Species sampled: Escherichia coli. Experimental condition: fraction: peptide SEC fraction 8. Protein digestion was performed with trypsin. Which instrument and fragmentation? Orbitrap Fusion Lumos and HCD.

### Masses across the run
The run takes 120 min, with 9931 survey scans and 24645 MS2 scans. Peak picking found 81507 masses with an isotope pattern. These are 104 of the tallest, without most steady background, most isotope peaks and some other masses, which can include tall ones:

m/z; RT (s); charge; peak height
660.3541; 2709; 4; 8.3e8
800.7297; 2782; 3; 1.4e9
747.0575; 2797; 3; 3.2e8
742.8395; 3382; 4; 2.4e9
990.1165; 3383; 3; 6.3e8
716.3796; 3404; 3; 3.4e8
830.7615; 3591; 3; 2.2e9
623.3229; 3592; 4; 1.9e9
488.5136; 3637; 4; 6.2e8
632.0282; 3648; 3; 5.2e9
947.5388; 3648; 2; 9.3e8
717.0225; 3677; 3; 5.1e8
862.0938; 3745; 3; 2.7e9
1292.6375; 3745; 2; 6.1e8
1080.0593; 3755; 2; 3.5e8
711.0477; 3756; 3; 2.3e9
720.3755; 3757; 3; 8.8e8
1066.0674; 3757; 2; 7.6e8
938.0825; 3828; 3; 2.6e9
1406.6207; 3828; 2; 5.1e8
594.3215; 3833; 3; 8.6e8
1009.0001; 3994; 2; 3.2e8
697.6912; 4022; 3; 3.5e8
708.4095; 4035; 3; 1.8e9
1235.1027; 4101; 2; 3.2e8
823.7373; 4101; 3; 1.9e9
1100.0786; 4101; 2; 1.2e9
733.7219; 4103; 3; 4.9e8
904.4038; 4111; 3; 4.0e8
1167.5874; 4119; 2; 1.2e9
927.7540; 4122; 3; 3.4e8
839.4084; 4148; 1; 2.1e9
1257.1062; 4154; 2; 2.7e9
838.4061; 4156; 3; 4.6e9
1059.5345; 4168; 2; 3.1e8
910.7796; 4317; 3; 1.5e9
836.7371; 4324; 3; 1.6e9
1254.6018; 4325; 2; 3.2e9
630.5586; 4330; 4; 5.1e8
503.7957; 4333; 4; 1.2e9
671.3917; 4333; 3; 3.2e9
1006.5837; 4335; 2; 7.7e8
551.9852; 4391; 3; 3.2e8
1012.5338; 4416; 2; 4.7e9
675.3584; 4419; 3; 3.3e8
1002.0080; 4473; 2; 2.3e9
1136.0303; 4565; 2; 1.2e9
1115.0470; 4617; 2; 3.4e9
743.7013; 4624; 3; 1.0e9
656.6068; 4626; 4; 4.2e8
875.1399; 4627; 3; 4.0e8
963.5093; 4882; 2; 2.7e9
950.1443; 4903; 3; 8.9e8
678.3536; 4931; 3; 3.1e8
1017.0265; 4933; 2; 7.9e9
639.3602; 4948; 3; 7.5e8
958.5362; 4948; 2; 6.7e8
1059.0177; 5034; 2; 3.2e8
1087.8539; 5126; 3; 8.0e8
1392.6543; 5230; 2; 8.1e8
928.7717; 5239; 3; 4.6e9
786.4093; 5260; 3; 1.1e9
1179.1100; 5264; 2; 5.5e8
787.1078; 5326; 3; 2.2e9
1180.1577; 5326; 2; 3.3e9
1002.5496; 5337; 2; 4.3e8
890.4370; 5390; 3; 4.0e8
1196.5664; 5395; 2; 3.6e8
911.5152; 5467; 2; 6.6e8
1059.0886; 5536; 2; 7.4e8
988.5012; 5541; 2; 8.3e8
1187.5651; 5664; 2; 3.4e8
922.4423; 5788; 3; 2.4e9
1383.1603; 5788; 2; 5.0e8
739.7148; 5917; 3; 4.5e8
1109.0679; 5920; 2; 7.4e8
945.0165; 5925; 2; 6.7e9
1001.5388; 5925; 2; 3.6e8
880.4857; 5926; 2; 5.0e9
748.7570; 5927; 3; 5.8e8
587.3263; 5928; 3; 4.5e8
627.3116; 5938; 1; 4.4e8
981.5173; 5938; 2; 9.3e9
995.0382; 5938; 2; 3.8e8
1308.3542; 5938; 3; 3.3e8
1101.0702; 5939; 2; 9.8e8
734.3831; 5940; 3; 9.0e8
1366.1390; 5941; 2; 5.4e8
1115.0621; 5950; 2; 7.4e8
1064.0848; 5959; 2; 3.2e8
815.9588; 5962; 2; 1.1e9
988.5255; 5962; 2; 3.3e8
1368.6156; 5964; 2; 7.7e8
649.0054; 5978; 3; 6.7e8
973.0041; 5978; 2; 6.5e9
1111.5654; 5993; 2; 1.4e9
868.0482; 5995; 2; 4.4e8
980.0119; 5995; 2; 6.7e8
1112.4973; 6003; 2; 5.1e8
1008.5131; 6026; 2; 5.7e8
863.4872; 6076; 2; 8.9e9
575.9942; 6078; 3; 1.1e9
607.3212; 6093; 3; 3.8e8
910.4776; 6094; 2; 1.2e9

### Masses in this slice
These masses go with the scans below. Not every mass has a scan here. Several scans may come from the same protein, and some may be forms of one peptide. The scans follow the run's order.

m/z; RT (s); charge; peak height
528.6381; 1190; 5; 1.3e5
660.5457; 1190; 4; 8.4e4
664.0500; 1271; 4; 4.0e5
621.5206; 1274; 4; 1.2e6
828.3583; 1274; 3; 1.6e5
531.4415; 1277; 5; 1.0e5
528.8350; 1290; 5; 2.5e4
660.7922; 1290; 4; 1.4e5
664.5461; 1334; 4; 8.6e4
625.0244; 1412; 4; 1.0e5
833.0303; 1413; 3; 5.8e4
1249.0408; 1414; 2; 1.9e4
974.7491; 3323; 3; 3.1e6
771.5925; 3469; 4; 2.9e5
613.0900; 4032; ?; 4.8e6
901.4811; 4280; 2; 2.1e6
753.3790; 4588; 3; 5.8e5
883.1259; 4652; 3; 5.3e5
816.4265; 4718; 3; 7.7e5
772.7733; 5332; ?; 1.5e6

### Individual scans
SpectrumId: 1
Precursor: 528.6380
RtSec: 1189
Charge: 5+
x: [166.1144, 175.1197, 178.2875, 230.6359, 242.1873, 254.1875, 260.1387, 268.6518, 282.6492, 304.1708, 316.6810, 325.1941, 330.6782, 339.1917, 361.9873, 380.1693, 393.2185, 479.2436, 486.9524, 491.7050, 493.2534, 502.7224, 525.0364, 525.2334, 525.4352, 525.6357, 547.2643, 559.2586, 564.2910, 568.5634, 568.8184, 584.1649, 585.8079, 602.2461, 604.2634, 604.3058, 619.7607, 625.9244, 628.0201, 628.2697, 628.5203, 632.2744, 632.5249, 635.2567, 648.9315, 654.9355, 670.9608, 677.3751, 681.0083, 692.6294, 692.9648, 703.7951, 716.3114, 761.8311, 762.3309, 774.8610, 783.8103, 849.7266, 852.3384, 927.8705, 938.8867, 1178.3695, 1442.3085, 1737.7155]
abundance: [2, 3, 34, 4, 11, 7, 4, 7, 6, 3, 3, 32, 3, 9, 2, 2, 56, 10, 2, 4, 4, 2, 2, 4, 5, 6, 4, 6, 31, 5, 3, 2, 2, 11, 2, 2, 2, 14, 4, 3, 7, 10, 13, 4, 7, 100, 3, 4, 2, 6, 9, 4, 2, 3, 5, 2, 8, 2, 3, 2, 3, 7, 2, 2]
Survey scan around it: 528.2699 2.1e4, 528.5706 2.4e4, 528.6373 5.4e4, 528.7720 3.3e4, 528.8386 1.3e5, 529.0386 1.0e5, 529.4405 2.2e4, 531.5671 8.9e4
ID: LNHQAISATHC[Carbamidomethyl]C[Carbamidomethyl]EC[Carbamidomethyl]GDPIDERR (99%)
Source protein: Conjugal transfer protein TraR (AU473_22640, A0AAN1ALQ8)
Labelled peaks: {"y16+++": 654.9355, "y6++": 393.2185, "b5": 564.2910, "y15+++": 625.9244, "y14+++": 602.2461, "y8++": 479.2436, "y17+++ 13C": 692.9648, "b6++": 339.1917, "y12++": 783.8103, "p-NH3^5 13C2": 525.6357, "y17+++": 692.6294, "b5++": 282.6492, "y9++": 559.2586, "b13++ 13C": 762.3309, "p-NH3^5 13C": 525.4352, "y13+++": 568.5634, "y11++": 703.7951, "b5-NH3": 547.2643, "p-NH3^5": 525.2334, "y3++": 230.6359, "b4": 493.2534, "b6": 677.3751, "b13++": 761.8311, "y13++": 852.3384, "b6-NH3++": 330.6782, "y1": 175.1197, "b16++": 927.8705, "y2++": 166.1144, "p-H2O^5": 525.0364, "y18+++": 716.3114, "NHQ internal": 380.1693}

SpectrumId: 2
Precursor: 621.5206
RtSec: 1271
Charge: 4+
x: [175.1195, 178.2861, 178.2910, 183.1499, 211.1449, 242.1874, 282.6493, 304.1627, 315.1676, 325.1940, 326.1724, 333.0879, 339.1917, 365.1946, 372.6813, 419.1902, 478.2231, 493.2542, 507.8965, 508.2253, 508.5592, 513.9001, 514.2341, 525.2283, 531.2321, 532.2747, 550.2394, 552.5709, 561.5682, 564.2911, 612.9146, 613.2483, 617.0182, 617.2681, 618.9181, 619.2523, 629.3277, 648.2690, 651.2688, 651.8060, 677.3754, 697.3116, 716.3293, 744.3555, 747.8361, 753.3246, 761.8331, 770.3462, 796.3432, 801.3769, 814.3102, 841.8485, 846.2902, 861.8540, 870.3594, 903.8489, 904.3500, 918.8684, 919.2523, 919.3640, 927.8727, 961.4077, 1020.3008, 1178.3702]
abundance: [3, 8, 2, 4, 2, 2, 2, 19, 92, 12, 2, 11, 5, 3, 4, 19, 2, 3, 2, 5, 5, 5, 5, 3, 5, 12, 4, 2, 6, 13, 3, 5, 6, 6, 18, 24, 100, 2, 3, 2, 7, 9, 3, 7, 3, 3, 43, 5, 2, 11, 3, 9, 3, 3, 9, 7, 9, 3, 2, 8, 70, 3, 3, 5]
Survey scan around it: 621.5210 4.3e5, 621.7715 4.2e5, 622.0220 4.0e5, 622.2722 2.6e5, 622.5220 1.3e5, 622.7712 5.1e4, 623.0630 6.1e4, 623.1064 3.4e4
Against scan 1, this peptide measures about 156.10 Da lighter. The peaks in common include scan 1's b4, b5, b5++, b6, b6++, b13++, b16++ and y1. Moved by the same mass, divided by the ion's charge: that scan's y6++ to 315.1676 (y5++ here).
ID: LNHQAISATHC[Carbamidomethyl]C[Carbamidomethyl]EC[Carbamidomethyl]GDPIDER (99%)
Source protein: Conjugal transfer protein TraR (AU473_22640, A0AAN1ALQ8)
Labelled peaks: {"y5": 629.3277, "y5++": 315.1676, "b16++": 927.8727, "b13++": 761.8331, "b16+++ 13C": 619.2523, "y3": 419.1902, "y2": 304.1627, "b16+++": 618.9181, "b5": 564.2911, "y4": 532.2747, "y7": 801.3769, "C[Carbamidomethyl]GD internal": 333.0879, "b12++": 697.3116, "y15++ 13C": 904.3500, "b14++": 841.8485, "b15++": 870.3594, "b16-NH3++": 919.3640, "y15++": 903.8489, "y6": 744.3555, "b6": 677.3754, "b14+++": 561.5682, "p-NH3++++": 617.2681, "p-H2O++++": 617.0182, "b13+++ 13C": 508.5592, "b13+++": 508.2253, "b6++": 339.1917, "y6++": 372.6813, "PI-CO internal": 183.1499, "b3": 365.1946, "b17+++": 651.2688, "b4": 493.2542, "b16-H2O++": 918.8684, "b13-NH3++": 753.3246, "y8": 961.4077, "b15-NH3++": 861.8540, "y1": 175.1195, "b5++": 282.6493, "DPI internal": 326.1724, "PI internal": 211.1449}

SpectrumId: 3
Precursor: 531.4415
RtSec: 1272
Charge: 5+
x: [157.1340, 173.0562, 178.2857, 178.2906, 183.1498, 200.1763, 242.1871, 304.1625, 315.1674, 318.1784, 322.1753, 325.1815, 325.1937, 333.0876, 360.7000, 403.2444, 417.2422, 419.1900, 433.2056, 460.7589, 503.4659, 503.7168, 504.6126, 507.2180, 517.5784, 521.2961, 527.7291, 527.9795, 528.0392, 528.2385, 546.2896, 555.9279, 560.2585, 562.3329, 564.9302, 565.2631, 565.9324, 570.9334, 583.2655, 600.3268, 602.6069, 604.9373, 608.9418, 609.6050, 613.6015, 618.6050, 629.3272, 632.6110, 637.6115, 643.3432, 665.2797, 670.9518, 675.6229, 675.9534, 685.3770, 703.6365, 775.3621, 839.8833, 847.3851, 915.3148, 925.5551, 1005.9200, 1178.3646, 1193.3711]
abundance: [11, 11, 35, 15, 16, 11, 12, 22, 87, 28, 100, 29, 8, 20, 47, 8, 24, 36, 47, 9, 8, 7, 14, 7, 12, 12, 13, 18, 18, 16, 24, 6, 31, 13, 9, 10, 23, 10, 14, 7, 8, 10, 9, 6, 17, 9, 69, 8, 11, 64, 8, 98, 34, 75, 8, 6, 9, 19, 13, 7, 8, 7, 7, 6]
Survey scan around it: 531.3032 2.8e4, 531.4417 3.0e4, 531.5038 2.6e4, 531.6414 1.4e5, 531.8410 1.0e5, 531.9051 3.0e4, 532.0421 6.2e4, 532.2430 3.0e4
ID: RLNHQAISATHC[Carbamidomethyl]C[Carbamidomethyl]EC[Carbamidomethyl]GDPIDE[Methyl]R (60%) / RLNHQAISATHC[Carbamidomethyl]C[Carbamidomethyl]EC[Carbamidomethyl]GDPID[Methyl]ER (25%)
Source protein: Conjugal transfer protein TraR (AU473_22640, A0AAN1ALQ8)
Labelled peaks under the best match: {"y5++": 322.1753, "b17+++": 670.9518, "y5": 643.3432, "b6++": 360.7000, "y3": 433.2056, "b14+++": 560.2585, "b5++": 325.1815, "y2": 318.1784, "b7++": 417.2422, "y4": 546.2896, "C[Carbamidomethyl]GD internal": 333.0876, "b14++": 839.8833, "p-NH3^5": 528.0392, "b15+++": 613.6015, "p-NH3^5 13C": 528.2385, "b4": 521.2961, "GD internal": 173.0562, "b8++": 460.7589, "b13++": 775.3621, "b16+++": 632.6110, "b17++": 1005.9200}

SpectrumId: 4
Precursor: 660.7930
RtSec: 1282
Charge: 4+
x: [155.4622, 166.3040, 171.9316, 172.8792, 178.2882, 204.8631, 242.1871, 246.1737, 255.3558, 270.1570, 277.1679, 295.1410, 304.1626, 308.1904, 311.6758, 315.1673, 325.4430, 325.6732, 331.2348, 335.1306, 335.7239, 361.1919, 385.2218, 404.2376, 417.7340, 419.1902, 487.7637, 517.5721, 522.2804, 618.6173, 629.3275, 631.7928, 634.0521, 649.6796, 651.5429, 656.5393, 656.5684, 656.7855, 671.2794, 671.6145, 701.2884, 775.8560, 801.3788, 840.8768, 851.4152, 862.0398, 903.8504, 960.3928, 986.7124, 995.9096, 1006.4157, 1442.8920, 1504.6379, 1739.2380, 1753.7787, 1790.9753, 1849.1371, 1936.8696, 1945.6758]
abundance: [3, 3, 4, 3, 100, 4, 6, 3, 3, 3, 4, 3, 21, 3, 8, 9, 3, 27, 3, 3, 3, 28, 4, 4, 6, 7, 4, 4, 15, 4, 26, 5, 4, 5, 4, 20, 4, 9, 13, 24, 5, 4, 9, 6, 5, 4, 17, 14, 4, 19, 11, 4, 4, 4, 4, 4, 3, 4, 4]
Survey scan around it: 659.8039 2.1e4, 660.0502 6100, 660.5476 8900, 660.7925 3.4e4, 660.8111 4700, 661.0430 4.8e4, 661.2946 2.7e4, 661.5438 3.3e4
Relative to scan 2, this peptide measures about 157.09 Da heavier. The peaks in common include scan 2's y2, y3, y5, y5++, y7 and y15++. Moved by the same mass, divided by the ion's charge: scan 2's b3 to 522.2804 (b4 here), b5++ to 361.1919 (b6++ here), b6++ to 417.7340 (b7++ here), b12++ to 775.8560 (b13++ here), b16++ to 1006.4157 (b17++ here).
ID: RLN[Deamidated]HQAISATHC[Carbamidomethyl]C[Carbamidomethyl]EC[Carbamidomethyl]GDPIDER (90%)
Source protein: Conjugal transfer protein TraR (AU473_22640, A0AAN1ALQ8)
Labelled peaks: {"b6++": 361.1919, "b5++": 325.6732, "y5": 629.3275, "b17+++ 13C": 671.6145, "y2": 304.1626, "p-NH3++++": 656.5393, "y17++": 995.9096, "y15++": 903.8504, "b4": 522.2804, "y16++": 960.3928, "b17+++": 671.2794, "b17++": 1006.4157, "p-NH3++++ 13C": 656.7855, "y5++": 315.1673, "y7": 801.3788, "y3": 419.1902, "b7++": 417.7340, "b3": 385.2218, "b13+++": 517.5721, "b13++": 775.8560, "b9-H2O++": 487.7637}

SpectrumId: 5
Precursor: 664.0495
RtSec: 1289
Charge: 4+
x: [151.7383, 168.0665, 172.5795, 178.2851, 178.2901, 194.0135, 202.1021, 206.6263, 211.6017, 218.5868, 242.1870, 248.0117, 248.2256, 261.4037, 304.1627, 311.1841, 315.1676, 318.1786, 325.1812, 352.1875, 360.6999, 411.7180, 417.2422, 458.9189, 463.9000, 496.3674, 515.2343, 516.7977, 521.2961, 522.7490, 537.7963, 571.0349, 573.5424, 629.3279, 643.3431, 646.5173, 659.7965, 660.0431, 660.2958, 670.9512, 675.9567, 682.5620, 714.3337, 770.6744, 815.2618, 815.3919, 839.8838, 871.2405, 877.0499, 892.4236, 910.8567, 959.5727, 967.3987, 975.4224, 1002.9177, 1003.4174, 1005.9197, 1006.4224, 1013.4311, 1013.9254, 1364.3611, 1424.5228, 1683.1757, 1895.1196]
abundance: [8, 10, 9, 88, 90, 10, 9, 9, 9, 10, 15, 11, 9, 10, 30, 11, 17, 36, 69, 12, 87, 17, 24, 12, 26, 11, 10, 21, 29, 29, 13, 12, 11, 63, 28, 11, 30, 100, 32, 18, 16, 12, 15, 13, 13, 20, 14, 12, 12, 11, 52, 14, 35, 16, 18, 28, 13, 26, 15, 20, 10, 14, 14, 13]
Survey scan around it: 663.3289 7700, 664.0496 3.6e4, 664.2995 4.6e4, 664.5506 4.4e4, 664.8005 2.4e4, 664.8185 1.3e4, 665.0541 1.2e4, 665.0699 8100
ID: no peptide assigned

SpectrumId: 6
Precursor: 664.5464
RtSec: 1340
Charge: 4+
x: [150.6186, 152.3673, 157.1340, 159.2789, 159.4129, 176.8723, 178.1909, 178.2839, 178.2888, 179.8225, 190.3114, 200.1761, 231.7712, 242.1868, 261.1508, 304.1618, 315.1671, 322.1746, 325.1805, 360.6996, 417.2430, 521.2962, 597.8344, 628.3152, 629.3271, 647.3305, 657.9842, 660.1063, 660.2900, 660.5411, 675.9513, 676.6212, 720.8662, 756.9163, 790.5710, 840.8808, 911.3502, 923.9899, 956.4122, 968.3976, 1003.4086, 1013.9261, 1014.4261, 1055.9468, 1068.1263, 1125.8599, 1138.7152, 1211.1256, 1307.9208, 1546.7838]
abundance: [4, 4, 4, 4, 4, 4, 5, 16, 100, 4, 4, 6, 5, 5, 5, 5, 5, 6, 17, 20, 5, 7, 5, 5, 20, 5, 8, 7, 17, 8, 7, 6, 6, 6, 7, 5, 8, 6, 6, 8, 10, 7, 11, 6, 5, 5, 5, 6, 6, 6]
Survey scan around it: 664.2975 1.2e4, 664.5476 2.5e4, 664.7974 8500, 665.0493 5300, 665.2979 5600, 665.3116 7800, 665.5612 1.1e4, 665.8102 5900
ID: RLNHQAISATH[Oxidation]C[Carbamidomethyl]C[Carbamidomethyl]EC[Carbamidomethyl]GDPIDER (35%)
Source protein: Conjugal transfer protein TraR (AU473_22640, A0AAN1ALQ8), if the peptide is right
Labelled peaks: {"b6++": 360.6996, "y5": 629.3271, "p-NH3++++": 660.2900, "b5++": 325.1805, "b17++ 13C": 1014.4261, "y16++": 968.3976, "p-NH3++++ 13C": 660.5411, "b4": 521.2962, "b17++": 1013.9261, "b16++": 956.4122, "y5++": 315.1671, "b7++": 417.2430, "b4++": 261.1508, "y2": 304.1618}

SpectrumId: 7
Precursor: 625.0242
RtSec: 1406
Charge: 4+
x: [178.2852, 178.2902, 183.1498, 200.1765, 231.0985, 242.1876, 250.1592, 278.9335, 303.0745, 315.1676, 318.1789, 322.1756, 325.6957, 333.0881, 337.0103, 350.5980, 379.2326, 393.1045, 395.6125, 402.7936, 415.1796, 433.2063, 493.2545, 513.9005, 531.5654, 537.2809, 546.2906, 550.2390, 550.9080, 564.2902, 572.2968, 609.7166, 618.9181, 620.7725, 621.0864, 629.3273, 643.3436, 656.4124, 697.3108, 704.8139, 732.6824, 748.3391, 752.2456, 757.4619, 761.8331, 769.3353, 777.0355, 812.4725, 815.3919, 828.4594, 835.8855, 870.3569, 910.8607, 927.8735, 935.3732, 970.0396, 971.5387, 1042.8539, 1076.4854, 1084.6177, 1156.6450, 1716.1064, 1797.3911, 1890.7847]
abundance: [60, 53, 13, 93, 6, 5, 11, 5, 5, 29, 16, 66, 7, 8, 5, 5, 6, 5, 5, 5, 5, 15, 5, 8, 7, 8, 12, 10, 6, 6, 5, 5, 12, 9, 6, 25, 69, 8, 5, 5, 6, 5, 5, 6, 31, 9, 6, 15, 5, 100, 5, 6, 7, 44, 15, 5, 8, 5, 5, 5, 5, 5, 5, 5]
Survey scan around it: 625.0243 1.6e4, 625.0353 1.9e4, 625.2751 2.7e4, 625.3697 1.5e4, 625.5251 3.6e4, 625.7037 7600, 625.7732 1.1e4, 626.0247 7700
Relative to scan 2, the neutral mass is about 14.01 Da heavier. Shared peaks include that scan's b4, b5, b12++, b13++, b15++, b16++ and b16+++. Shifted by that mass, divided by the ion's charge: scan 2's y2 to 318.1789, y3 to 433.2063, y4 to 546.2906, y5 to 643.3436, y5++ to 322.1756.
ID: LNHQAISATHC[Carbamidomethyl]C[Carbamidomethyl]EC[Carbamidomethyl]GDPIDE[Methyl]R (85%)
Source protein: Conjugal transfer protein TraR (AU473_22640, A0AAN1ALQ8)
Labelled peaks: {"y5": 643.3436, "y5++": 322.1756, "b16++": 927.8735, "b13++": 761.8331, "y2": 318.1789, "y3": 433.2063, "y4": 546.2906, "b16+++": 618.9181, "p-NH3++++": 620.7725, "C[Carbamidomethyl]GD internal": 333.0881, "b10++": 537.2809, "y15++": 910.8607, "b15++": 870.3569, "b5": 564.2902, "y7": 815.3919, "b12++": 697.3108, "b4": 493.2545}

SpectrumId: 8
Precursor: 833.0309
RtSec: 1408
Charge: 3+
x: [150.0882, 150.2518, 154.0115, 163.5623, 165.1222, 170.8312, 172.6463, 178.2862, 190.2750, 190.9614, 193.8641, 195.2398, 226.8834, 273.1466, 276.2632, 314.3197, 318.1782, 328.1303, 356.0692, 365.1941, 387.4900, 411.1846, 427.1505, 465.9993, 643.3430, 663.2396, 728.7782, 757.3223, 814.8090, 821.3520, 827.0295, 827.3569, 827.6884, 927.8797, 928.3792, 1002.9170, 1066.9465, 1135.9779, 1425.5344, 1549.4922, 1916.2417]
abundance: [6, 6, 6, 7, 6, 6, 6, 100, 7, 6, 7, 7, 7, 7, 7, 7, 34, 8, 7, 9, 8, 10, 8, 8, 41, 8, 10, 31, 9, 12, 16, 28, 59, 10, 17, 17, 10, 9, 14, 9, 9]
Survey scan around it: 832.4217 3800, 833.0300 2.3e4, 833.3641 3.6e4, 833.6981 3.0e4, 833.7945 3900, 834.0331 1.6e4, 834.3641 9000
ID: LNHQAISATHC[Carbamidomethyl]C[Carbamidomethyl]EC[Carbamidomethyl]GDPIDE[Methyl]R (35%)
Source protein: Conjugal transfer protein TraR (AU473_22640, A0AAN1ALQ8), if the peptide is right
Labelled peaks: {"p-NH3+++ 13C": 827.6884, "y5": 643.3430, "y2": 318.1782, "y19+++": 757.3223, "p-NH3+++": 827.3569, "y17++": 1002.9170, "b16++ 13C": 928.3792, "p-H2O+++": 827.0295, "b16++": 927.8797, "y18++": 1066.9465, "b3": 365.1941}

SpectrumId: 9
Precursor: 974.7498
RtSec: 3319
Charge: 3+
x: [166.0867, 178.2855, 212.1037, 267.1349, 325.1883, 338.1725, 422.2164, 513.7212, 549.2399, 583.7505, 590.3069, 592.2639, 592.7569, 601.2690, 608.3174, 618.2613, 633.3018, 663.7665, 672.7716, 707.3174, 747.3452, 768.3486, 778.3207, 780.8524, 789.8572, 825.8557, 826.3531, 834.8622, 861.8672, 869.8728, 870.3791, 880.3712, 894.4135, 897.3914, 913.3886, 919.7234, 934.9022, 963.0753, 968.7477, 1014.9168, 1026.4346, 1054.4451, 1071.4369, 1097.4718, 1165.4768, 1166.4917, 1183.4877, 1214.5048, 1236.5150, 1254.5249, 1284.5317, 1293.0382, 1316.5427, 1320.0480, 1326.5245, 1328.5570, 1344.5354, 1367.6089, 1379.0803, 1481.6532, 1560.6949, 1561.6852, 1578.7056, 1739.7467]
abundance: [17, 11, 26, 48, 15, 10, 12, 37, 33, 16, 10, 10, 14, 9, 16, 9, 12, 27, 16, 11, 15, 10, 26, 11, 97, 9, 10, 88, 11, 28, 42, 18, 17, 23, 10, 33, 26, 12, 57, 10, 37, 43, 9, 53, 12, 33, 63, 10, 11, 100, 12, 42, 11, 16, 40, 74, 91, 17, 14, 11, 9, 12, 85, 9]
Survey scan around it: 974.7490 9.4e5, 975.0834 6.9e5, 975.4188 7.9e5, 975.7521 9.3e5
ID: NGLHSVC[Carbamidomethyl]EEASC[Carbamidomethyl]PNLAEC[Carbamidomethyl]FNHGTATF (99%)
Source protein: Lipoyl synthase (lipA, P60718)
Labelled peaks: {"y11": 1254.5249, "y14++": 789.8572, "b12": 1344.5354, "b15++": 834.8622, "y14": 1578.7056, "b24++": 1328.5570, "y10": 1183.4877, "p-H2O+++": 968.7477, "b10": 1097.4718, "y2": 267.1349, "y9": 1054.4451, "b23++": 1293.0382, "b16++": 870.3791, "b12-H2O": 1326.5245, "b9++": 513.7212, "b9": 1026.4346, "b10++": 549.2399, "b11-H2O": 1166.4917, "y15++": 869.8728, "b12-H2O++": 663.7665, "PN internal": 212.1037, "b14++": 778.3207, "b17++": 934.9022, "b8": 897.3914, "b8-NH3": 880.3712, "y8": 894.4135, "y1": 166.0867, "y12": 1367.6089, "b11-H2O++": 583.7505, "b12++": 672.7716, "b24-NH3++": 1320.0480, "b6": 608.3174, "y7": 747.3452, "PNL internal": 325.1883, "b11++": 592.7569, "b25++": 1379.0803, "y14-NH3": 1561.6852, "y6": 633.3018, "b4": 422.2164, "y10-H2O": 1165.4768, "b23-NH3++": 1284.5317, "y14-H2O++": 780.8524, "b16-NH3++": 861.8672, "a12": 1316.5427, "y11-H2O": 1236.5150, "y13": 1481.6532, "b15-NH3++": 826.3531, "y3": 338.1725, "b7": 768.3486, "y16++": 913.3886, "b18++": 1014.9168, "b6-H2O": 590.3069, "y14-H2O": 1560.6949, "b16": 1739.7467, "b15-H2O++": 825.8557}

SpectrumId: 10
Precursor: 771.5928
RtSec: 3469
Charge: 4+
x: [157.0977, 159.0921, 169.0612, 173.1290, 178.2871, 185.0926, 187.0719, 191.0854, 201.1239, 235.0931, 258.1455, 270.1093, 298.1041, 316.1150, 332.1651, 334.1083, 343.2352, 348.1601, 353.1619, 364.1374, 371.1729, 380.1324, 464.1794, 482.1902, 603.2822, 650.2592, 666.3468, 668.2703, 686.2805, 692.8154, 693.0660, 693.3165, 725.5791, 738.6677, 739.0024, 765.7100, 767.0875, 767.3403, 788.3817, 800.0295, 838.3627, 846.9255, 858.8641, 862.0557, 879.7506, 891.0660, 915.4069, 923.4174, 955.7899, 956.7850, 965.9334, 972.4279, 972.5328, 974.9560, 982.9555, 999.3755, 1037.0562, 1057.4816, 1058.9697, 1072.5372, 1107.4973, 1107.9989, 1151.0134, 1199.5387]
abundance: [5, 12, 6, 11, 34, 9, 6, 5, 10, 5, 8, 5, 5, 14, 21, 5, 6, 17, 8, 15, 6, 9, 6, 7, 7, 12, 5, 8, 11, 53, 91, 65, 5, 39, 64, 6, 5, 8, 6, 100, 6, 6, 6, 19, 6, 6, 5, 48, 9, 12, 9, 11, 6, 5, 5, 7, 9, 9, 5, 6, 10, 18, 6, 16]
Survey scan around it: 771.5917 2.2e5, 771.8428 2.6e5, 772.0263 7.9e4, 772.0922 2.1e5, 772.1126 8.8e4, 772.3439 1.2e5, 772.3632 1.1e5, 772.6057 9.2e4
ID: EGEPSWPSPWGAGRPGWHIEC[Carbamidomethyl]SAMNC[Carbamidomethyl]K (90%)
Source protein: Cysteine--tRNA ligase (cysS, P21888)
Labelled peaks: {"y21+++": 800.0295, "y24++++ 13C": 693.0660, "y24++++ 13C2": 693.3165, "y24++++": 692.8154, "y24+++": 923.4174, "y22+++": 862.0557, "y21++": 1199.5387, "b3": 316.1150, "immonium W": 159.0921, "b6": 686.2805, "y17++": 965.9334, "p-NH3++++": 767.3403, "PSW-H2O internal": 353.1619, "b6-H2O": 668.2703, "y8": 999.3755, "b5-H2O": 482.1902, "b2-H2O": 169.0612, "y23+++": 891.0660, "PSW internal": 371.1729, "b2": 187.0719, "y20++": 1151.0134, "b3-H2O": 298.1041, "p-H2O++++": 767.0875, "y18++": 1058.9697}

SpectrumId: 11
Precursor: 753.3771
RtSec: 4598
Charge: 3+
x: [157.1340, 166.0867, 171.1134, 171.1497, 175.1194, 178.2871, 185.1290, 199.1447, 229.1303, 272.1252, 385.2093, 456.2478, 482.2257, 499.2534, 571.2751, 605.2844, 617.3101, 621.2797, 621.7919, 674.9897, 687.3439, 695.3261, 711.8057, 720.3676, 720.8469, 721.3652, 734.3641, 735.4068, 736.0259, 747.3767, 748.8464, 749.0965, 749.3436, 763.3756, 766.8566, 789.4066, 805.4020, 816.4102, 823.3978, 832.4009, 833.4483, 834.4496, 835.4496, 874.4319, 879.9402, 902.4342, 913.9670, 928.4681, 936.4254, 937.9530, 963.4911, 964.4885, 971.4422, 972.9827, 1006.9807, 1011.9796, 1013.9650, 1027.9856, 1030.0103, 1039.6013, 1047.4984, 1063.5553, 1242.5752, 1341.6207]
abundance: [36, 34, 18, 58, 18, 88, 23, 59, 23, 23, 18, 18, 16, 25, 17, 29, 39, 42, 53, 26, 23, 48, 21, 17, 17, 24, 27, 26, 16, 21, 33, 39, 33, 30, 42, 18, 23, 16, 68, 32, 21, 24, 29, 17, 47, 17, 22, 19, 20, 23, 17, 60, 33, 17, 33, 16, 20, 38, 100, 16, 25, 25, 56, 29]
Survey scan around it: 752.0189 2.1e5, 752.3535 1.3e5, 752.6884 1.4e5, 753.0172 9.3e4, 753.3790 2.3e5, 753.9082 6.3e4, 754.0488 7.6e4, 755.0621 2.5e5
ID: no confident match

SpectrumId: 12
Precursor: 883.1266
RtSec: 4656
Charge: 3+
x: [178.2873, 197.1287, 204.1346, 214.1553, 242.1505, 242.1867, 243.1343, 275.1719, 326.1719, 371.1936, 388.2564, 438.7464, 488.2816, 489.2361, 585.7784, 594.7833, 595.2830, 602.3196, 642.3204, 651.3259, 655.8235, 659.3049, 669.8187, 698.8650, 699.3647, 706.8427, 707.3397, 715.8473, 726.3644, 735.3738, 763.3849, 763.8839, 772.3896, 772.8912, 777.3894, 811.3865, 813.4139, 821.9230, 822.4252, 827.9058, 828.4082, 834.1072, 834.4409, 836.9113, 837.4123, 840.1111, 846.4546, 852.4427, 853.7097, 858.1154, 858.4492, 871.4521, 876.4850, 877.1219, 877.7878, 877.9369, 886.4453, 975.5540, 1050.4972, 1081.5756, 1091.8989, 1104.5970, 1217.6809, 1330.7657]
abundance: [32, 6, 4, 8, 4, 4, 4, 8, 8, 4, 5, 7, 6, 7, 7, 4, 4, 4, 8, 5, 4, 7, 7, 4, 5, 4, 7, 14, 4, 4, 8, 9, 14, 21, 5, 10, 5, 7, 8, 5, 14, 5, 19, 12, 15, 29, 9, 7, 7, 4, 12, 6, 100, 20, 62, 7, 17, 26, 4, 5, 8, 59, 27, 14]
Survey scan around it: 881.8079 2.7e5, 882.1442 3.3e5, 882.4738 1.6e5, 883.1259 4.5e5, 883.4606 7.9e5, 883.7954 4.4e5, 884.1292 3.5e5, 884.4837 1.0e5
ID: no peptide assigned

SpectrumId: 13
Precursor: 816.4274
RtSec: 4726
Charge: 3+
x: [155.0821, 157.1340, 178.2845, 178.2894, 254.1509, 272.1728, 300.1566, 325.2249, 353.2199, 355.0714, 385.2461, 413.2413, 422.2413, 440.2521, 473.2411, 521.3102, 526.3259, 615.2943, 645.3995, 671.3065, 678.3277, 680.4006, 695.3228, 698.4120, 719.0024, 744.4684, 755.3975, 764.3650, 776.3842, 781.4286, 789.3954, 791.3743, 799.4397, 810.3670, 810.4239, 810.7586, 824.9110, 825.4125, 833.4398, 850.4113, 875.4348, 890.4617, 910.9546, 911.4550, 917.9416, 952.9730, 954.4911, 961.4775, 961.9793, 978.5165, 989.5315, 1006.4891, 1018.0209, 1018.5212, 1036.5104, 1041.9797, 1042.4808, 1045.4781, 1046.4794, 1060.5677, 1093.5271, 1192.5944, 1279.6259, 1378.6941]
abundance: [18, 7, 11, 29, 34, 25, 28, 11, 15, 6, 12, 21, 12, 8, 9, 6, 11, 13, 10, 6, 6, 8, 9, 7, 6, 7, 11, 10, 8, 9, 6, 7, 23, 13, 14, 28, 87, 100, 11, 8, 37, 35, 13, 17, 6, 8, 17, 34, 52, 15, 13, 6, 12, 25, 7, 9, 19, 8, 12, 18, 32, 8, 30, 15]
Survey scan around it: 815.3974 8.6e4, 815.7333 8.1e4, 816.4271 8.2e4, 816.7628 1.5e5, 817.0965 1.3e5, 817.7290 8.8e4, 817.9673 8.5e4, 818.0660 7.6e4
ID: ALDILTATPPDVFN[Deamidated]HNLENVPR (85%)
Source protein: Lipoyl synthase (lipA, P60718)
Labelled peaks: {"y14++ 13C": 825.4125, "y14++": 824.9110, "y17++ 13C": 961.9793, "y15++": 875.4348, "y17++": 961.4775, "b3": 300.1566, "p-NH3+++": 810.7586, "y18++ 13C": 1018.5212, "y2": 272.1728, "b4": 413.2413, "y16++ 13C": 911.4550, "y8": 978.5165, "p-H2O+++": 810.4239, "y16++": 910.9546, "y18++": 1018.0209, "a4": 385.2461, "b5": 526.3259, "y17-NH3++": 952.9730, "b7-H2O": 680.4006, "y13++": 776.3842, "a2": 157.1340, "b7": 698.4120, "PPDVFN[Deamidated] internal": 671.3065}

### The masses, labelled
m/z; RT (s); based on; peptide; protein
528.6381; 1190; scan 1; LNHQAISATHC[Carbamidomethyl]C[Carbamidomethyl]EC[Carbamidomethyl]GDPIDERR; Conjugal transfer protein TraR (A0AAN1ALQ8)
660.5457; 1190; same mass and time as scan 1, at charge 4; LNHQAISATHC[Carbamidomethyl]C[Carbamidomethyl]EC[Carbamidomethyl]GDPIDERR; Conjugal transfer protein TraR (A0AAN1ALQ8)
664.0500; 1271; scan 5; unknown; -
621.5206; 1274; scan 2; LNHQAISATHC[Carbamidomethyl]C[Carbamidomethyl]EC[Carbamidomethyl]GDPIDER; Conjugal transfer protein TraR (A0AAN1ALQ8)
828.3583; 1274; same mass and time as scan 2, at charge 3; LNHQAISATHC[Carbamidomethyl]C[Carbamidomethyl]EC[Carbamidomethyl]GDPIDER; Conjugal transfer protein TraR (A0AAN1ALQ8)
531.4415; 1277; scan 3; RLNHQAISATHC[Carbamidomethyl]C[Carbamidomethyl]EC[Carbamidomethyl]GDPIDE[Methyl]R (site uncertain); Conjugal transfer protein TraR (A0AAN1ALQ8)
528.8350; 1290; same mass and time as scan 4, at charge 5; RLN[Deamidated]HQAISATHC[Carbamidomethyl]C[Carbamidomethyl]EC[Carbamidomethyl]GDPIDER; Conjugal transfer protein TraR (A0AAN1ALQ8)
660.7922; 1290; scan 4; RLN[Deamidated]HQAISATHC[Carbamidomethyl]C[Carbamidomethyl]EC[Carbamidomethyl]GDPIDER; Conjugal transfer protein TraR (A0AAN1ALQ8)
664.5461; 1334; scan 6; RLNHQAISATH[Oxidation]C[Carbamidomethyl]C[Carbamidomethyl]EC[Carbamidomethyl]GDPIDER (only a guess); Conjugal transfer protein TraR (A0AAN1ALQ8), if the peptide is right
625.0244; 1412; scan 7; LNHQAISATHC[Carbamidomethyl]C[Carbamidomethyl]EC[Carbamidomethyl]GDPIDE[Methyl]R; Conjugal transfer protein TraR (A0AAN1ALQ8)
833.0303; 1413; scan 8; LNHQAISATHC[Carbamidomethyl]C[Carbamidomethyl]EC[Carbamidomethyl]GDPIDE[Methyl]R (only a guess); Conjugal transfer protein TraR (A0AAN1ALQ8), if the peptide is right
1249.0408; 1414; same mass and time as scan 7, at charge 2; LNHQAISATHC[Carbamidomethyl]C[Carbamidomethyl]EC[Carbamidomethyl]GDPIDE[Methyl]R; Conjugal transfer protein TraR (A0AAN1ALQ8)
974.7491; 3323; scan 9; NGLHSVC[Carbamidomethyl]EEASC[Carbamidomethyl]PNLAEC[Carbamidomethyl]FNHGTATF; lipA
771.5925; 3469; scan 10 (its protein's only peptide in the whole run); EGEPSWPSPWGAGRPGWHIEC[Carbamidomethyl]SAMNC[Carbamidomethyl]K; cysS (rests on one peptide)
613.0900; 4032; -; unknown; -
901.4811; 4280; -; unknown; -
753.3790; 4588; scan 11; unknown; -
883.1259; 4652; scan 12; unknown; -
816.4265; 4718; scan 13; ALDILTATPPDVFN[Deamidated]HNLENVPR; lipA
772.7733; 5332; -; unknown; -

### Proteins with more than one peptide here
- Scans 1, 2, 3, 4 and 7: 3 peptides of Conjugal transfer protein TraR (AU473_22640, A0AAN1ALQ8). These scans cover residues 24-46 of its 73 residues. Scans 6 and 8 may belong here too.
- Scans 9 and 13: 2 peptides of Lipoyl synthase (lipA, P60718). These scans cover residues 62-87 and 179-200 of its 321 residues.